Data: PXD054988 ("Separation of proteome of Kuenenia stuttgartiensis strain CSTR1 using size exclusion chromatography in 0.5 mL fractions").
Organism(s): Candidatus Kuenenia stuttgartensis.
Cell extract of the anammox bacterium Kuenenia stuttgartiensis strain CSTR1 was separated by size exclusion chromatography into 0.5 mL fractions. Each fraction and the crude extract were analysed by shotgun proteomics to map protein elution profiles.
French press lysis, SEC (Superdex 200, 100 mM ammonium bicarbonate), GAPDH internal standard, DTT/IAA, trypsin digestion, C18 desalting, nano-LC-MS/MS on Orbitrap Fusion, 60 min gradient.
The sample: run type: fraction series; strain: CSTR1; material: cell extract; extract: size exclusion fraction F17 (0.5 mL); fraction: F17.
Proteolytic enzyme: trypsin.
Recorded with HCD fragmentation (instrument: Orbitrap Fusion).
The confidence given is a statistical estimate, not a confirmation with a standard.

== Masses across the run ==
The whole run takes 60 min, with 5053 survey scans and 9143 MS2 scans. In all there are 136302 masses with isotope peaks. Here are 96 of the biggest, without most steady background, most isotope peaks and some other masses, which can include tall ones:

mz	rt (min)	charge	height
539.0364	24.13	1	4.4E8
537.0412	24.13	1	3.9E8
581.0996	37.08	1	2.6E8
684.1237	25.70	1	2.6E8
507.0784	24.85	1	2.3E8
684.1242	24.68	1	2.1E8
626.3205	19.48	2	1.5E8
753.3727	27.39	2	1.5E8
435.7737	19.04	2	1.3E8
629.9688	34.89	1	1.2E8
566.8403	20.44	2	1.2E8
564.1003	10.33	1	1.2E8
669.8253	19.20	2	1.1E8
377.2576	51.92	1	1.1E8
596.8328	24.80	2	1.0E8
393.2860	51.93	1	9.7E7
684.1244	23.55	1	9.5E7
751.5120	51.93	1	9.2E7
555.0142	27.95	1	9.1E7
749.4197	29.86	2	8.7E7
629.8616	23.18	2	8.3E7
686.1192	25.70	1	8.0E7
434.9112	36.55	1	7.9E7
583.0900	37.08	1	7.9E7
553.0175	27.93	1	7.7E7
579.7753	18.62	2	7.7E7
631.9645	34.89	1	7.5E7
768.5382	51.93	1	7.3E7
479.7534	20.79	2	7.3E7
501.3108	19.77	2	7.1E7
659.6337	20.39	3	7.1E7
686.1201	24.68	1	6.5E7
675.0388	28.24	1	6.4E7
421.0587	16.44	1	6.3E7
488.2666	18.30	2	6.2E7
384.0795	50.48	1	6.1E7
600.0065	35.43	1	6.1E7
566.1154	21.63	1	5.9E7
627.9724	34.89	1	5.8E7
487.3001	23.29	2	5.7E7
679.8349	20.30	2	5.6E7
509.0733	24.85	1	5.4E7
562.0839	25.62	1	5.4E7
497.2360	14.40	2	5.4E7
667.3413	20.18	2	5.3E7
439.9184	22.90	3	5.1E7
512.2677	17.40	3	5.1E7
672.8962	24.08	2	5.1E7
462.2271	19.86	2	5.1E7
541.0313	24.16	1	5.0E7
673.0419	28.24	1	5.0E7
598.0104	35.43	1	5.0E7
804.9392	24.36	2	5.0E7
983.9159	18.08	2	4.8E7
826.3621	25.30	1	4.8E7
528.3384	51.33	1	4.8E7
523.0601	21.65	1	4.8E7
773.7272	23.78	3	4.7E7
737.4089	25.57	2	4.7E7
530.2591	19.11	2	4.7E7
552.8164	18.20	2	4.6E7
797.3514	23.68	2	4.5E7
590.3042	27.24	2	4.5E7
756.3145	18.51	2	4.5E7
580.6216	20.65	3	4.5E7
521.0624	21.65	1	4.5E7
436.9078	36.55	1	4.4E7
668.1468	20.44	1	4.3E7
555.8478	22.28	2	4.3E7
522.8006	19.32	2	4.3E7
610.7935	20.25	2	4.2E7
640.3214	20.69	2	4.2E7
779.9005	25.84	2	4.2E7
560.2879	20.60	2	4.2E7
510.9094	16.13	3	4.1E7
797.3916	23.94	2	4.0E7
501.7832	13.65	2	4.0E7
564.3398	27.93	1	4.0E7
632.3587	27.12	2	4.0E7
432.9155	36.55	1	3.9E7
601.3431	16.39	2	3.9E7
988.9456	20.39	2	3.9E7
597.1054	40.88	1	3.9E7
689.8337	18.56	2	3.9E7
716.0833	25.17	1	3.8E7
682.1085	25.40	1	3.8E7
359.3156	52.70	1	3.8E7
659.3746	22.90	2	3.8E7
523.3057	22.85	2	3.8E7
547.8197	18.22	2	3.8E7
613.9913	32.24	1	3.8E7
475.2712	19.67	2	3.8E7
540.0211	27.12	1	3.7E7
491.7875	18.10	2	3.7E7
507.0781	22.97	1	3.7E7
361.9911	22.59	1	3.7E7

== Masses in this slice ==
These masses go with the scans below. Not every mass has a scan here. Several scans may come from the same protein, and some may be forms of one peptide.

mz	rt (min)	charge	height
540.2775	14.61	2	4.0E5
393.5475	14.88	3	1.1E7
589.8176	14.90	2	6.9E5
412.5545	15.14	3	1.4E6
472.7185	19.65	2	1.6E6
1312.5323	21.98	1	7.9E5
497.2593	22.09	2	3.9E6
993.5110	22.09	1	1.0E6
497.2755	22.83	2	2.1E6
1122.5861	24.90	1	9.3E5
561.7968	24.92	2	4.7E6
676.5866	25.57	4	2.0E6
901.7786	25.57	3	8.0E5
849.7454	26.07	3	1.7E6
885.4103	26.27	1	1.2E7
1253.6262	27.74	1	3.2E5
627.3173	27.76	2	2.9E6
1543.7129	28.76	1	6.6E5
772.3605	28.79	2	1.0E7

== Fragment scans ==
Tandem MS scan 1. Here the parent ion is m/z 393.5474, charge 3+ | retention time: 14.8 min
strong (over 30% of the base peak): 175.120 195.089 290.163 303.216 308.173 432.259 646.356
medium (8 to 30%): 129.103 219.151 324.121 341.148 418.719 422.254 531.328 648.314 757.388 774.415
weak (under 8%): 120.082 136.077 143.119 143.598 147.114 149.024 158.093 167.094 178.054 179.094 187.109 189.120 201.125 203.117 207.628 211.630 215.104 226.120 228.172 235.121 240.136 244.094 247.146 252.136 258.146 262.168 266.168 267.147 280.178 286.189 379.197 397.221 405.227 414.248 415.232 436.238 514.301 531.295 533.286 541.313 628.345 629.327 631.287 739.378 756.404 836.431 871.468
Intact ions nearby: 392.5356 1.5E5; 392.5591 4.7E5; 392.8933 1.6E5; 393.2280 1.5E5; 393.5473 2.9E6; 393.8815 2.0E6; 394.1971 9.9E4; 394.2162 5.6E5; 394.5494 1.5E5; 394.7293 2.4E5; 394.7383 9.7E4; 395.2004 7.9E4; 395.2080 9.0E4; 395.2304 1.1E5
Shortlist: {"HGIPQDVEKR": "secure"}
Fragment matches: 143.598: y2-NH3^2, 158.093: y1-NH3, 167.094: a2, 175.120: y1, 187.109: internal DV-CO, 195.089: b2, 203.117: b4^2, 207.628: y3-H2O^2, 215.104: internal DV, 226.120: internal PQ, 240.136: internal EK-H2O, 244.094: internal QD, 258.146: internal EK, 266.168: y4^2, 267.147: b5^2, 280.178: a3, 286.189: y2-NH3, 290.163: b3-H2O, 303.216: y2, 308.173: b3, 341.148: internal PQD, 379.197: y6-NH3^2, 405.227: b4, 414.248: y3-H2O, 415.232: y3-NH3, 432.259: y3, 436.238: y7^2, 514.301: y4-NH3, 531.328: y4, 533.286: b5, 628.345: y5-H2O, 629.327: y5-NH3, 631.287: b6-NH3, 646.356: y5, 648.314: b6, 756.404: y6-H2O, 757.388: y6-NH3, 774.415: y6, 871.468: y7

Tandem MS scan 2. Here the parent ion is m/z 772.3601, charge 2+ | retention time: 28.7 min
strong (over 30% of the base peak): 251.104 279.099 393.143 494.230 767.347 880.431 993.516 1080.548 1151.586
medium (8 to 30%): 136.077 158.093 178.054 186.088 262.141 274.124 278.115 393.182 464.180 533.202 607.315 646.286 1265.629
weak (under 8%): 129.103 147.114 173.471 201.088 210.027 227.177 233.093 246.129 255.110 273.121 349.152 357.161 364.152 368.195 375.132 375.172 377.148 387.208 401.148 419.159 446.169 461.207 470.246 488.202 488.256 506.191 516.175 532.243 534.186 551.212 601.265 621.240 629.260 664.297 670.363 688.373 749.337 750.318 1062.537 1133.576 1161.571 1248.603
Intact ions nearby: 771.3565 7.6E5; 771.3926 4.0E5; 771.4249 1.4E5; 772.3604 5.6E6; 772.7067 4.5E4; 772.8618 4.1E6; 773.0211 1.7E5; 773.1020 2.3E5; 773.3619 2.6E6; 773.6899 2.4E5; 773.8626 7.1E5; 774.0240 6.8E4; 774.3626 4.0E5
Shortlist: {"DYNASLIC(+57.02)LTMDK": "secure"}
Fragment matches: 129.103: y1-H2O, 136.077: Imm-Y, 147.114: y1, 158.093: internal NA-CO, 186.088: internal NA, 227.177: internal LI, 246.129: internal IC(+57.02)-CO, 251.104: a2, 255.110: internal NAS-H2O, 262.141: y2, 273.121: internal NAS, 274.124: internal IC(+57.02), 278.115: internal YN, 279.099: b2, 349.152: internal YNA, 375.132: b3-H2O, 375.172: y3-H2O, 387.208: internal LIC(+57.02), 393.143: b3, 393.182: y3, 446.169: b4-H2O, 461.207: internal LTMD, 464.180: b4, 488.256: y8-H2O^2, 494.230: y4, 533.202: b5-H2O, 534.186: b5-NH3, 551.212: b5, 607.315: y5, 646.286: b6-H2O, 664.297: b6, 749.337: y6-H2O, 750.318: y6-NH3, 767.347: y6, 880.431: y7, 993.516: y8, 1062.537: y9-H2O, 1080.548: y9, 1133.576: y10-H2O, 1151.586: y10, 1248.603: y11-NH3, 1265.629: y11

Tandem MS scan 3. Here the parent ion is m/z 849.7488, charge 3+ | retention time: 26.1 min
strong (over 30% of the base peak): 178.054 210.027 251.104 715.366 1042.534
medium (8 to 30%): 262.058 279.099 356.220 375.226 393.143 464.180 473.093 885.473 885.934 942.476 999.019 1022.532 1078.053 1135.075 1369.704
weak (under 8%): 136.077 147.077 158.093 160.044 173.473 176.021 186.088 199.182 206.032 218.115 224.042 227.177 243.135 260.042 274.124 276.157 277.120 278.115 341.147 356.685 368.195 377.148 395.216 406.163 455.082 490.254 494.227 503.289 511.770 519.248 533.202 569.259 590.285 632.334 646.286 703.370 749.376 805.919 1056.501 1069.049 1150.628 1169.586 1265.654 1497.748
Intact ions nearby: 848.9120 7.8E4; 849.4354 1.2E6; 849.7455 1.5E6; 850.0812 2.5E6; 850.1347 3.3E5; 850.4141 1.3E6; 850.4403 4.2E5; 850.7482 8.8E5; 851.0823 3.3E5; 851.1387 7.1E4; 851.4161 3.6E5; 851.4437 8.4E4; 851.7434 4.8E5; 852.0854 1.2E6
Relative to scan 2, the neutral mass is about 1003.52 Da heavier. Shared peaks include scan 2's b2, b3 and b4. Shifted by that mass: scan 2's y1 to 1150.628 (y10 here), y2 to 1265.654 (y11 here), y4 to 1497.748 (y13 here).
Shortlist: {"DYNASLIC(+57.02)LTMDKHGIPQDVEK": "secure"}
Fragment matches: 136.077: Imm-Y, 158.093: internal NA-CO, 186.088: internal NA, 199.182: internal LI-CO, 227.177: internal LI, 251.104: a2, 274.124: internal IC(+57.02), 276.157: y2, 278.115: internal YN, 279.099: b2, 341.147: internal PQD, 375.226: y3, 393.143: b3, 464.180: b4, 490.254: y4, 511.770: y9^2, 533.202: b5-H2O, 569.259: internal PQDVE, 646.286: b6-H2O, 715.366: y6, 749.376: y13^2, 805.919: y14^2, 885.473: y8, 885.934: y15^2, 942.476: y16^2, 999.019: y17^2, 1022.532: y9, 1042.534: y18^2, 1069.049: y19-H2O^2, 1078.053: y19^2, 1135.075: y20^2, 1150.628: y10, 1265.654: y11, 1497.748: y13

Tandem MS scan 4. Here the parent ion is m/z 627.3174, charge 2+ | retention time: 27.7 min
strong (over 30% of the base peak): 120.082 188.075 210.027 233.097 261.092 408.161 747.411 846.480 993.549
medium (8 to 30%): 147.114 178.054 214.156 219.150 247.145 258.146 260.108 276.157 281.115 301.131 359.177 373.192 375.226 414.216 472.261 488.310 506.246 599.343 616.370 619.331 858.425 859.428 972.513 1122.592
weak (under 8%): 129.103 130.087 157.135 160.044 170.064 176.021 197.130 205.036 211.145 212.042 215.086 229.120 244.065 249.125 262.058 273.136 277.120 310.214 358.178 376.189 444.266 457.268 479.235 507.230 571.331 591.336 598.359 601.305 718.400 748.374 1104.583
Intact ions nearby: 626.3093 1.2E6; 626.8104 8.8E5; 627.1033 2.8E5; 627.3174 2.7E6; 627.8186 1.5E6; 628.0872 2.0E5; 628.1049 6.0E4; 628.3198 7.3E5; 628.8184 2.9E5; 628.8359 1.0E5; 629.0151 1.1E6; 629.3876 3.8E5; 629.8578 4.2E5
Shortlist: {"MEFVMQIVEK": "secure"}
Fragment matches: 120.082: Imm-F, 129.103: y1-H2O, 130.087: y1-NH3, 147.114: y1, 219.150: internal FV-CO, 229.120: internal VE, 233.097: a2, 247.145: internal FV, 249.125: internal EF-CO, 258.146: y2-H2O, 260.108: internal MQ, 261.092: b2, 276.157: y2, 277.120: internal EF, 358.178: internal EFV-H2O, 359.177: internal VMQ, 373.192: internal MQI, 375.226: y3, 376.189: internal EFV, 408.161: b3, 472.261: internal VMQI, 479.235: a4, 488.310: y4, 506.246: internal FVMQ, 507.230: b4, 598.359: y5-H2O, 599.343: y5-NH3, 616.370: y5, 747.411: y6, 846.480: y7, 993.549: y8, 1104.583: y9-H2O, 1122.592: y9

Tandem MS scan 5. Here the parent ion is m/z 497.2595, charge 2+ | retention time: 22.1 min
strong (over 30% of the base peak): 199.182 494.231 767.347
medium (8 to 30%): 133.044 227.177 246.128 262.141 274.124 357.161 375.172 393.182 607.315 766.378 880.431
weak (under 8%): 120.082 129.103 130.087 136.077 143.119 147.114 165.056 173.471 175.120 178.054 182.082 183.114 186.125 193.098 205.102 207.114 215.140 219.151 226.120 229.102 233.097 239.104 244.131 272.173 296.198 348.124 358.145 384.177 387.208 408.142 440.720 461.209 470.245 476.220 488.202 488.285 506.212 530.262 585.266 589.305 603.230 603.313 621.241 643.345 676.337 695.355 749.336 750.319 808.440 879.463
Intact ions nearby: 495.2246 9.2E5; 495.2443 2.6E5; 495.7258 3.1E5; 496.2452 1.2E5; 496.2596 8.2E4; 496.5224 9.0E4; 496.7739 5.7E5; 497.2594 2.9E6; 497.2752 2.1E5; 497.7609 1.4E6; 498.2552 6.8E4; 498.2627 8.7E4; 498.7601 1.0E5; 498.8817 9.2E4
Relative to scan 2, the neutral mass is about 550.20 Da lighter. Shared peaks include scan 2's y1, y2, y3, y4, y5, y6 and y7.
Shortlist: {"LIC(+57.02)LTMDK": "secure"}
Fragment matches: 129.103: y1-H2O, 130.087: y1-NH3, 133.044: Imm-C(cam), 147.114: y1, 199.182: a2, 205.102: internal TM-CO, 215.140: internal LT, 227.177: b2, 233.097: internal TM, 239.104: y4-NH3^2, 244.131: y2-H2O, 246.128: internal IC(+57.02)-CO, 262.141: y2, 274.124: internal IC(+57.02), 348.124: internal TMD, 375.172: y3-H2O, 384.177: y6^2, 387.208: b3, 393.182: y3, 440.720: y7^2, 461.209: internal LTMD, 476.220: y4-H2O, 494.231: y4, 506.212: internal C(+57.02)LTM, 589.305: y5-H2O, 607.315: y5, 749.336: y6-H2O, 750.319: y6-NH3, 767.347: y6, 880.431: y7

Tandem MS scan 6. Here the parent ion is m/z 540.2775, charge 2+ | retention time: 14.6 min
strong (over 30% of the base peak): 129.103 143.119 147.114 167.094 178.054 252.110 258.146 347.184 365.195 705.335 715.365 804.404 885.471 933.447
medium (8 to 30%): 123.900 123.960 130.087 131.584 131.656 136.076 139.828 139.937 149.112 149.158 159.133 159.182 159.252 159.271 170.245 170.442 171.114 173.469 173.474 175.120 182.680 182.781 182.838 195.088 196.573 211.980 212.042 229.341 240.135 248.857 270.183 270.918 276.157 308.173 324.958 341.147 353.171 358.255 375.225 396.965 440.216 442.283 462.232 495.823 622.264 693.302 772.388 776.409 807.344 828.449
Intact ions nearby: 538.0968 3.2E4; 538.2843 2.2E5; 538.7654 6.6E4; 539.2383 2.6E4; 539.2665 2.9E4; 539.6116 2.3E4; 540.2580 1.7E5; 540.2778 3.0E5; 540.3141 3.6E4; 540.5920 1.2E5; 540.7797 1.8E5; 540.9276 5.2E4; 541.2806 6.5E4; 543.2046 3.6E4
Relative to scan 3, this peptide measures about 1467.68 Da lighter. The peaks in common include scan 3's y2, y3, y6 and y8.
Shortlist: {"H(+57.02)GIPQDVEK": "uncertain", "(+57.02)-HGIPQDVEK": "outside chance"}
The peaks do not settle the modification site.
Fragment matches, taking the likeliest candidate: 129.103: y1-H2O, 130.087: y1-NH3, 143.119: internal GI-CO, 147.114: y1, 167.094: a1, 171.114: internal GI, 252.110: b2, 258.146: y2-H2O, 276.157: y2, 341.147: internal PQD, 347.184: b3-H2O, 353.171: b6^2, 365.195: b3, 375.225: y3, 440.216: internal PQDV, 705.335: b6, 715.365: y6, 776.409: a7, 804.404: b7, 828.449: y7, 885.471: y8, 933.447: b8

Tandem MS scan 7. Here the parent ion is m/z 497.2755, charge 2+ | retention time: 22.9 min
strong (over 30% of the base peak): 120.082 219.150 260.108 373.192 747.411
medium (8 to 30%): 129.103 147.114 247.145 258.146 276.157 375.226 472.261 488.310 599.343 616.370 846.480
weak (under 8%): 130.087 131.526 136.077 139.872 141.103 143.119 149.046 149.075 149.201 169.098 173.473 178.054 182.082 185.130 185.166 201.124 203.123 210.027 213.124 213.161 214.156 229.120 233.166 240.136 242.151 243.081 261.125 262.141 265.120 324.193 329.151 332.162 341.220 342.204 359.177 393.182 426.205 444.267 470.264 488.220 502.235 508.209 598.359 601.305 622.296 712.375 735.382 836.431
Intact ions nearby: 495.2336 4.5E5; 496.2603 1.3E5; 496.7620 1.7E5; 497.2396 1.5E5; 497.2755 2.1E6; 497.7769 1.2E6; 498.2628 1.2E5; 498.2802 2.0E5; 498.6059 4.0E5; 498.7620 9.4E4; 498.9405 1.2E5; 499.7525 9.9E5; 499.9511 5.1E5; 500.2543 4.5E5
Relative to scan 4, the neutral mass is about 260.08 Da lighter. Recurring here: that scan's y1, y2, y3, y4, y5, y6 and y7. Moved by the same mass: that scan's b4 to 247.145 (b2 here).
Shortlist: {"FVMQIVEK": "secure"}
Fragment matches: 120.082: Imm-F, 129.103: y1-H2O, 130.087: y1-NH3, 147.114: y1, 185.166: internal IV-CO, 201.124: internal VE-CO, 213.161: internal IV, 214.156: internal QI-CO, 219.150: a2, 229.120: internal VE, 242.151: internal QI, 247.145: b2, 258.146: y2-H2O, 260.108: internal MQ, 276.157: y2, 324.193: internal IVE-H2O, 341.220: internal QIV, 342.204: internal IVE, 359.177: internal VMQ, 373.192: internal MQI, 375.226: y3, 470.264: internal QIVE, 472.261: internal VMQI, 488.310: y4, 598.359: y5-H2O, 599.343: y5-NH3, 616.370: y5, 747.411: y6, 846.480: y7

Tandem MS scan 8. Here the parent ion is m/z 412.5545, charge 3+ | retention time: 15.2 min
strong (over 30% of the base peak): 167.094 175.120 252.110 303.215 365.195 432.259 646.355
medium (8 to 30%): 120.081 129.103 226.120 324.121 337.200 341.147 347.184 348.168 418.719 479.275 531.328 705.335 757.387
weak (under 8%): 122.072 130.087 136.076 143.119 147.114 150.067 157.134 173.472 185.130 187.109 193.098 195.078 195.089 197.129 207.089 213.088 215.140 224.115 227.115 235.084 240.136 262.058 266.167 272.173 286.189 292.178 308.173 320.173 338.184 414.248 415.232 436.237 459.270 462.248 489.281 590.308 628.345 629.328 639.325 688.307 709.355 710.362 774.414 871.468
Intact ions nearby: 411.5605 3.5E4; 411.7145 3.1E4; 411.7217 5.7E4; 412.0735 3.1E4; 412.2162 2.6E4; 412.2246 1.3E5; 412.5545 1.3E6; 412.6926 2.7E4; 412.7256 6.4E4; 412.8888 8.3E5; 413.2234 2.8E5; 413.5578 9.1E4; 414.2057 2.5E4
Compared with scan 1, the neutral mass is about 57.02 Da heavier. The peaks in common include that scan's y2, y3, y4, y4^2, y5, y6, y7 and y7^2. Moved by the same mass: scan 1's b2 to 252.110, b3 to 365.195, b4 to 462.248, b5 to 590.308, b6 to 705.335.
Shortlist: {"(+57.02)-HGIPQDVEKR": "uncertain", "H(+57.02)GIPQDVEKR": "outside chance"}
The peaks do not settle the modification site.
Fragment matches, taking the likeliest candidate: 167.094: a1, 175.120: y1, 195.089: b1, 224.115: a2, 226.120: internal PQ, 252.110: b2, 266.167: y4^2, 286.189: y2-NH3, 303.215: y2, 337.200: a3, 341.147: internal PQD, 347.184: b3-H2O, 365.195: b3, 414.248: y3-H2O, 415.232: y3-NH3, 432.259: y3, 436.237: y7^2, 462.248: b4, 531.328: y4, 590.308: b5, 628.345: y5-H2O, 629.328: y5-NH3, 646.355: y5, 688.307: b6-NH3, 705.335: b6, 757.387: y6-NH3, 774.414: y6, 871.468: y7

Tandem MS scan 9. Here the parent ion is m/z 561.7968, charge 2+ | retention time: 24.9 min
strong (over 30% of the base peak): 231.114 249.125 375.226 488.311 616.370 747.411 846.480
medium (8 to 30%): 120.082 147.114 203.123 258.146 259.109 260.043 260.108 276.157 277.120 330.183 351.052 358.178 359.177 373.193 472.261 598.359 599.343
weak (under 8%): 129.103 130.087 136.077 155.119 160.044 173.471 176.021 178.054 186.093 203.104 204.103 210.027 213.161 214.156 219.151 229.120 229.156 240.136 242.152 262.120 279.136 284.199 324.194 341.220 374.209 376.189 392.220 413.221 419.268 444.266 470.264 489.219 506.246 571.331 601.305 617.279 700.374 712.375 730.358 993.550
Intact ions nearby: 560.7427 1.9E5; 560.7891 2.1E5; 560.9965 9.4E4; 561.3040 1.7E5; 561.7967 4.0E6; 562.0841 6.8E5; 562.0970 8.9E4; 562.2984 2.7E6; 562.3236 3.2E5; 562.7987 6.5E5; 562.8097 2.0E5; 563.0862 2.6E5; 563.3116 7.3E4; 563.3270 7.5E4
Against scan 7, the neutral mass is about 129.04 Da heavier. The peaks in common include that scan's y1, y2, y3, y4, y5, y6 and y7. Shifted by that mass: scan 7's b2 to 376.189 (b3 here).
Shortlist: {"EFVMQIVEK": "secure"}
Fragment matches: 120.082: Imm-F, 129.103: y1-H2O, 130.087: y1-NH3, 147.114: y1, 213.161: internal IV, 214.156: internal QI-CO, 229.120: internal VE, 242.152: internal QI, 249.125: a2, 258.146: y2-H2O, 259.109: b2-H2O, 260.108: internal MQ, 276.157: y2, 277.120: b2, 341.220: internal QIV, 358.178: b3-H2O, 359.177: internal VMQ, 373.193: internal MQI, 374.209: y6^2, 375.226: y3, 376.189: b3, 470.264: internal QIVE, 472.261: internal VMQI, 488.311: y4, 489.219: b4-H2O, 506.246: internal FVMQ, 598.359: y5-H2O, 599.343: y5-NH3, 616.370: y5, 617.279: b5-H2O, 730.358: b6-H2O, 747.411: y6, 846.480: y7, 993.550: y8

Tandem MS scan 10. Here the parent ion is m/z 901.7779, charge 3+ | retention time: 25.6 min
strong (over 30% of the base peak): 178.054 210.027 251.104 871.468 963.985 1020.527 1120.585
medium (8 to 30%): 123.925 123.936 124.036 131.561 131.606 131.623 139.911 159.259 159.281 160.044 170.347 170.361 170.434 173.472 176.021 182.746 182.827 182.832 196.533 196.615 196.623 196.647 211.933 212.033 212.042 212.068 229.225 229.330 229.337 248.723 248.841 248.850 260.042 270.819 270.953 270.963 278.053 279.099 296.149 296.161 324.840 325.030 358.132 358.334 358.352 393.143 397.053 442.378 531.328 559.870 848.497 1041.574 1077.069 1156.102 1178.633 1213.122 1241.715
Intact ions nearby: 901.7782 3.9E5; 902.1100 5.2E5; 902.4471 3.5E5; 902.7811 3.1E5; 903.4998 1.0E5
Compared with scan 3, this peptide measures about 156.09 Da heavier. Shared peaks include that scan's b2 and b3. Moved by the same mass, divided by the ion's charge: that scan's y6 to 871.468 (y7 here), y8 to 1041.574 (y9 here), y9 to 1178.633 (y10 here), y15^2 to 963.985 (y16^2 here), y16^2 to 1020.527 (y17^2 here).
Shortlist: {"DYNASLIC(+57.02)LTMDKHGIPQDVEKR": "probable"}
Fragment matches: 251.104: a2, 279.099: b2, 393.143: b3, 531.328: y4, 871.468: y7, 963.985: y16^2, 1020.527: y17^2, 1041.574: y9, 1077.069: y18^2, 1120.585: y19^2, 1156.102: y20^2, 1178.633: y10, 1213.122: y21^2

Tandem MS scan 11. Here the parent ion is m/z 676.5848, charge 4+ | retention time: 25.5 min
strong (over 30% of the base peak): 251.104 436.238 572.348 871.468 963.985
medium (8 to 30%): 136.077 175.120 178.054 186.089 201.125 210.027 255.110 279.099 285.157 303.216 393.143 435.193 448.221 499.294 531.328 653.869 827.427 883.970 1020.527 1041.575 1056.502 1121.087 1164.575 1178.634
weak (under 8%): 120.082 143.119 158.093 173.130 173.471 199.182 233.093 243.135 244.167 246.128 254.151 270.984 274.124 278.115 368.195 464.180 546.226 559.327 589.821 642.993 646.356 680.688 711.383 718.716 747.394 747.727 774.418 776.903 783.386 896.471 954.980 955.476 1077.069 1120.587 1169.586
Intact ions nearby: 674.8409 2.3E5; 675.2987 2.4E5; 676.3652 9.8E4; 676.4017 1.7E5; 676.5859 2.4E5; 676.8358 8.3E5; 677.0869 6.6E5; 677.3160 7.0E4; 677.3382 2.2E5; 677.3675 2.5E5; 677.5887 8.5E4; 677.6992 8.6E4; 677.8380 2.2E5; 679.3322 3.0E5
Same neutral mass as scan 10, at another charge and at about the same time. Shared peaks include scan 10's y4, y7, y9, y10, y16^2, y17^2, y18^2 and y19^2.
Shortlist: {"DYNASLIC(+57.02)LTMDKHGIPQDVEKR": "secure"}
Fragment matches: 136.077: Imm-Y, 158.093: y1-NH3, 173.130: internal SL-CO, 175.120: y1, 186.089: internal NA, 201.125: internal SL, 246.128: internal IC(+57.02)-CO, 251.104: a2, 274.124: internal IC(+57.02), 278.115: internal YN, 279.099: b2, 303.216: y2, 393.143: b3, 436.238: y7^2, 464.180: b4, 531.328: y4, 589.821: y10^2, 642.993: y16^3, 646.356: y5, 653.869: y11^2, 680.688: y17^3, 711.383: y12^2, 747.394: y19^3, 747.727: y19^3+i, 774.418: y6, 776.903: y13^2, 827.427: y14^2, 871.468: y7, 883.970: y15^2, 954.980: y16-H2O^2, 955.476: y16-NH3^2, 963.985: y16^2, 1020.527: y17^2, 1041.575: y9, 1077.069: y18^2, 1120.587: y19^2, 1121.087: y19^2+i, 1178.634: y10

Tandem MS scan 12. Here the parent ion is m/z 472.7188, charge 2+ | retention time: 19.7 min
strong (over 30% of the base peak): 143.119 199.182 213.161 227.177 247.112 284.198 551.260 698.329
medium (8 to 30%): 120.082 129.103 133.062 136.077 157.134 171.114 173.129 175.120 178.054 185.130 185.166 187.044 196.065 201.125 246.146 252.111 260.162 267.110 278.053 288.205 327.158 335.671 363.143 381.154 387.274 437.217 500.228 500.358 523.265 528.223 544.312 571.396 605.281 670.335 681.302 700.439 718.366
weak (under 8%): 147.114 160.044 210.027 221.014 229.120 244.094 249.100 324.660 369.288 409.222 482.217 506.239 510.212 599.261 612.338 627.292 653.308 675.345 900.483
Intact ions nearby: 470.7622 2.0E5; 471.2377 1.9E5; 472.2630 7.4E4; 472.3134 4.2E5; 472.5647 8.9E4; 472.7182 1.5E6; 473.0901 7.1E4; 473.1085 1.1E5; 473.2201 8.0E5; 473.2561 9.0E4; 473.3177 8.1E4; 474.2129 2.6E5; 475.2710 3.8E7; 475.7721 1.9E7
Shortlist: {"AVEHNFPM": "probable"}
Fragment matches: 120.082: Imm-F, 143.119: a2, 171.114: b2, 247.112: y2, 363.143: internal EHN-H2O, 381.154: internal EHN, 409.222: a4, 437.217: b4, 523.265: a5, 528.223: internal EHNF, 551.260: b5, 670.335: a6, 681.302: b6-NH3, 698.329: b6

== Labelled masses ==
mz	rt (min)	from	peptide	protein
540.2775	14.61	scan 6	H(+57.02)GIPQDVEK (site uncertain)	acsE
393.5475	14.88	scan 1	HGIPQDVEKR	acsE
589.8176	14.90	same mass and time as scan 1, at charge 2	HGIPQDVEKR	acsE
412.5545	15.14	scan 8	(+57.02)-HGIPQDVEKR (site uncertain)	acsE
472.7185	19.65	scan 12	AVEHNFPM	acsE
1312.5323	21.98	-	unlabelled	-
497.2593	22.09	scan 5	LIC(+57.02)LTMDK	acsE
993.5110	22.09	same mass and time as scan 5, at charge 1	LIC(+57.02)LTMDK	acsE
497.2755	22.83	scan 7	FVMQIVEK	acsE
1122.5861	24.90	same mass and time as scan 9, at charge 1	EFVMQIVEK	acsE
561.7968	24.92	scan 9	EFVMQIVEK	acsE
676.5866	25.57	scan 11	DYNASLIC(+57.02)LTMDKHGIPQDVEKR	acsE
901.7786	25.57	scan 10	DYNASLIC(+57.02)LTMDKHGIPQDVEKR	acsE
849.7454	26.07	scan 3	DYNASLIC(+57.02)LTMDKHGIPQDVEK	acsE
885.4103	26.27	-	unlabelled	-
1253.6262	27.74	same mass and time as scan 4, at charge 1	MEFVMQIVEK	acsE
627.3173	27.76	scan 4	MEFVMQIVEK	acsE
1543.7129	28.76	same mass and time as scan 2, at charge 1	DYNASLIC(+57.02)LTMDK	acsE
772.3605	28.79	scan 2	DYNASLIC(+57.02)LTMDK	acsE

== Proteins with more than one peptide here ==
- Scans 1, 2, 3, 4, 5, 6, 7, 8, 9, 10, 11 and 12: 10 peptides of 5-methyltetrahydrofolate:corrinoid/iron-sulfur protein co-methyltransferase (acsE, Q1PYX7, Kuenenia stuttgartiensis). These scans cover residues 114-154 of its 261 residues.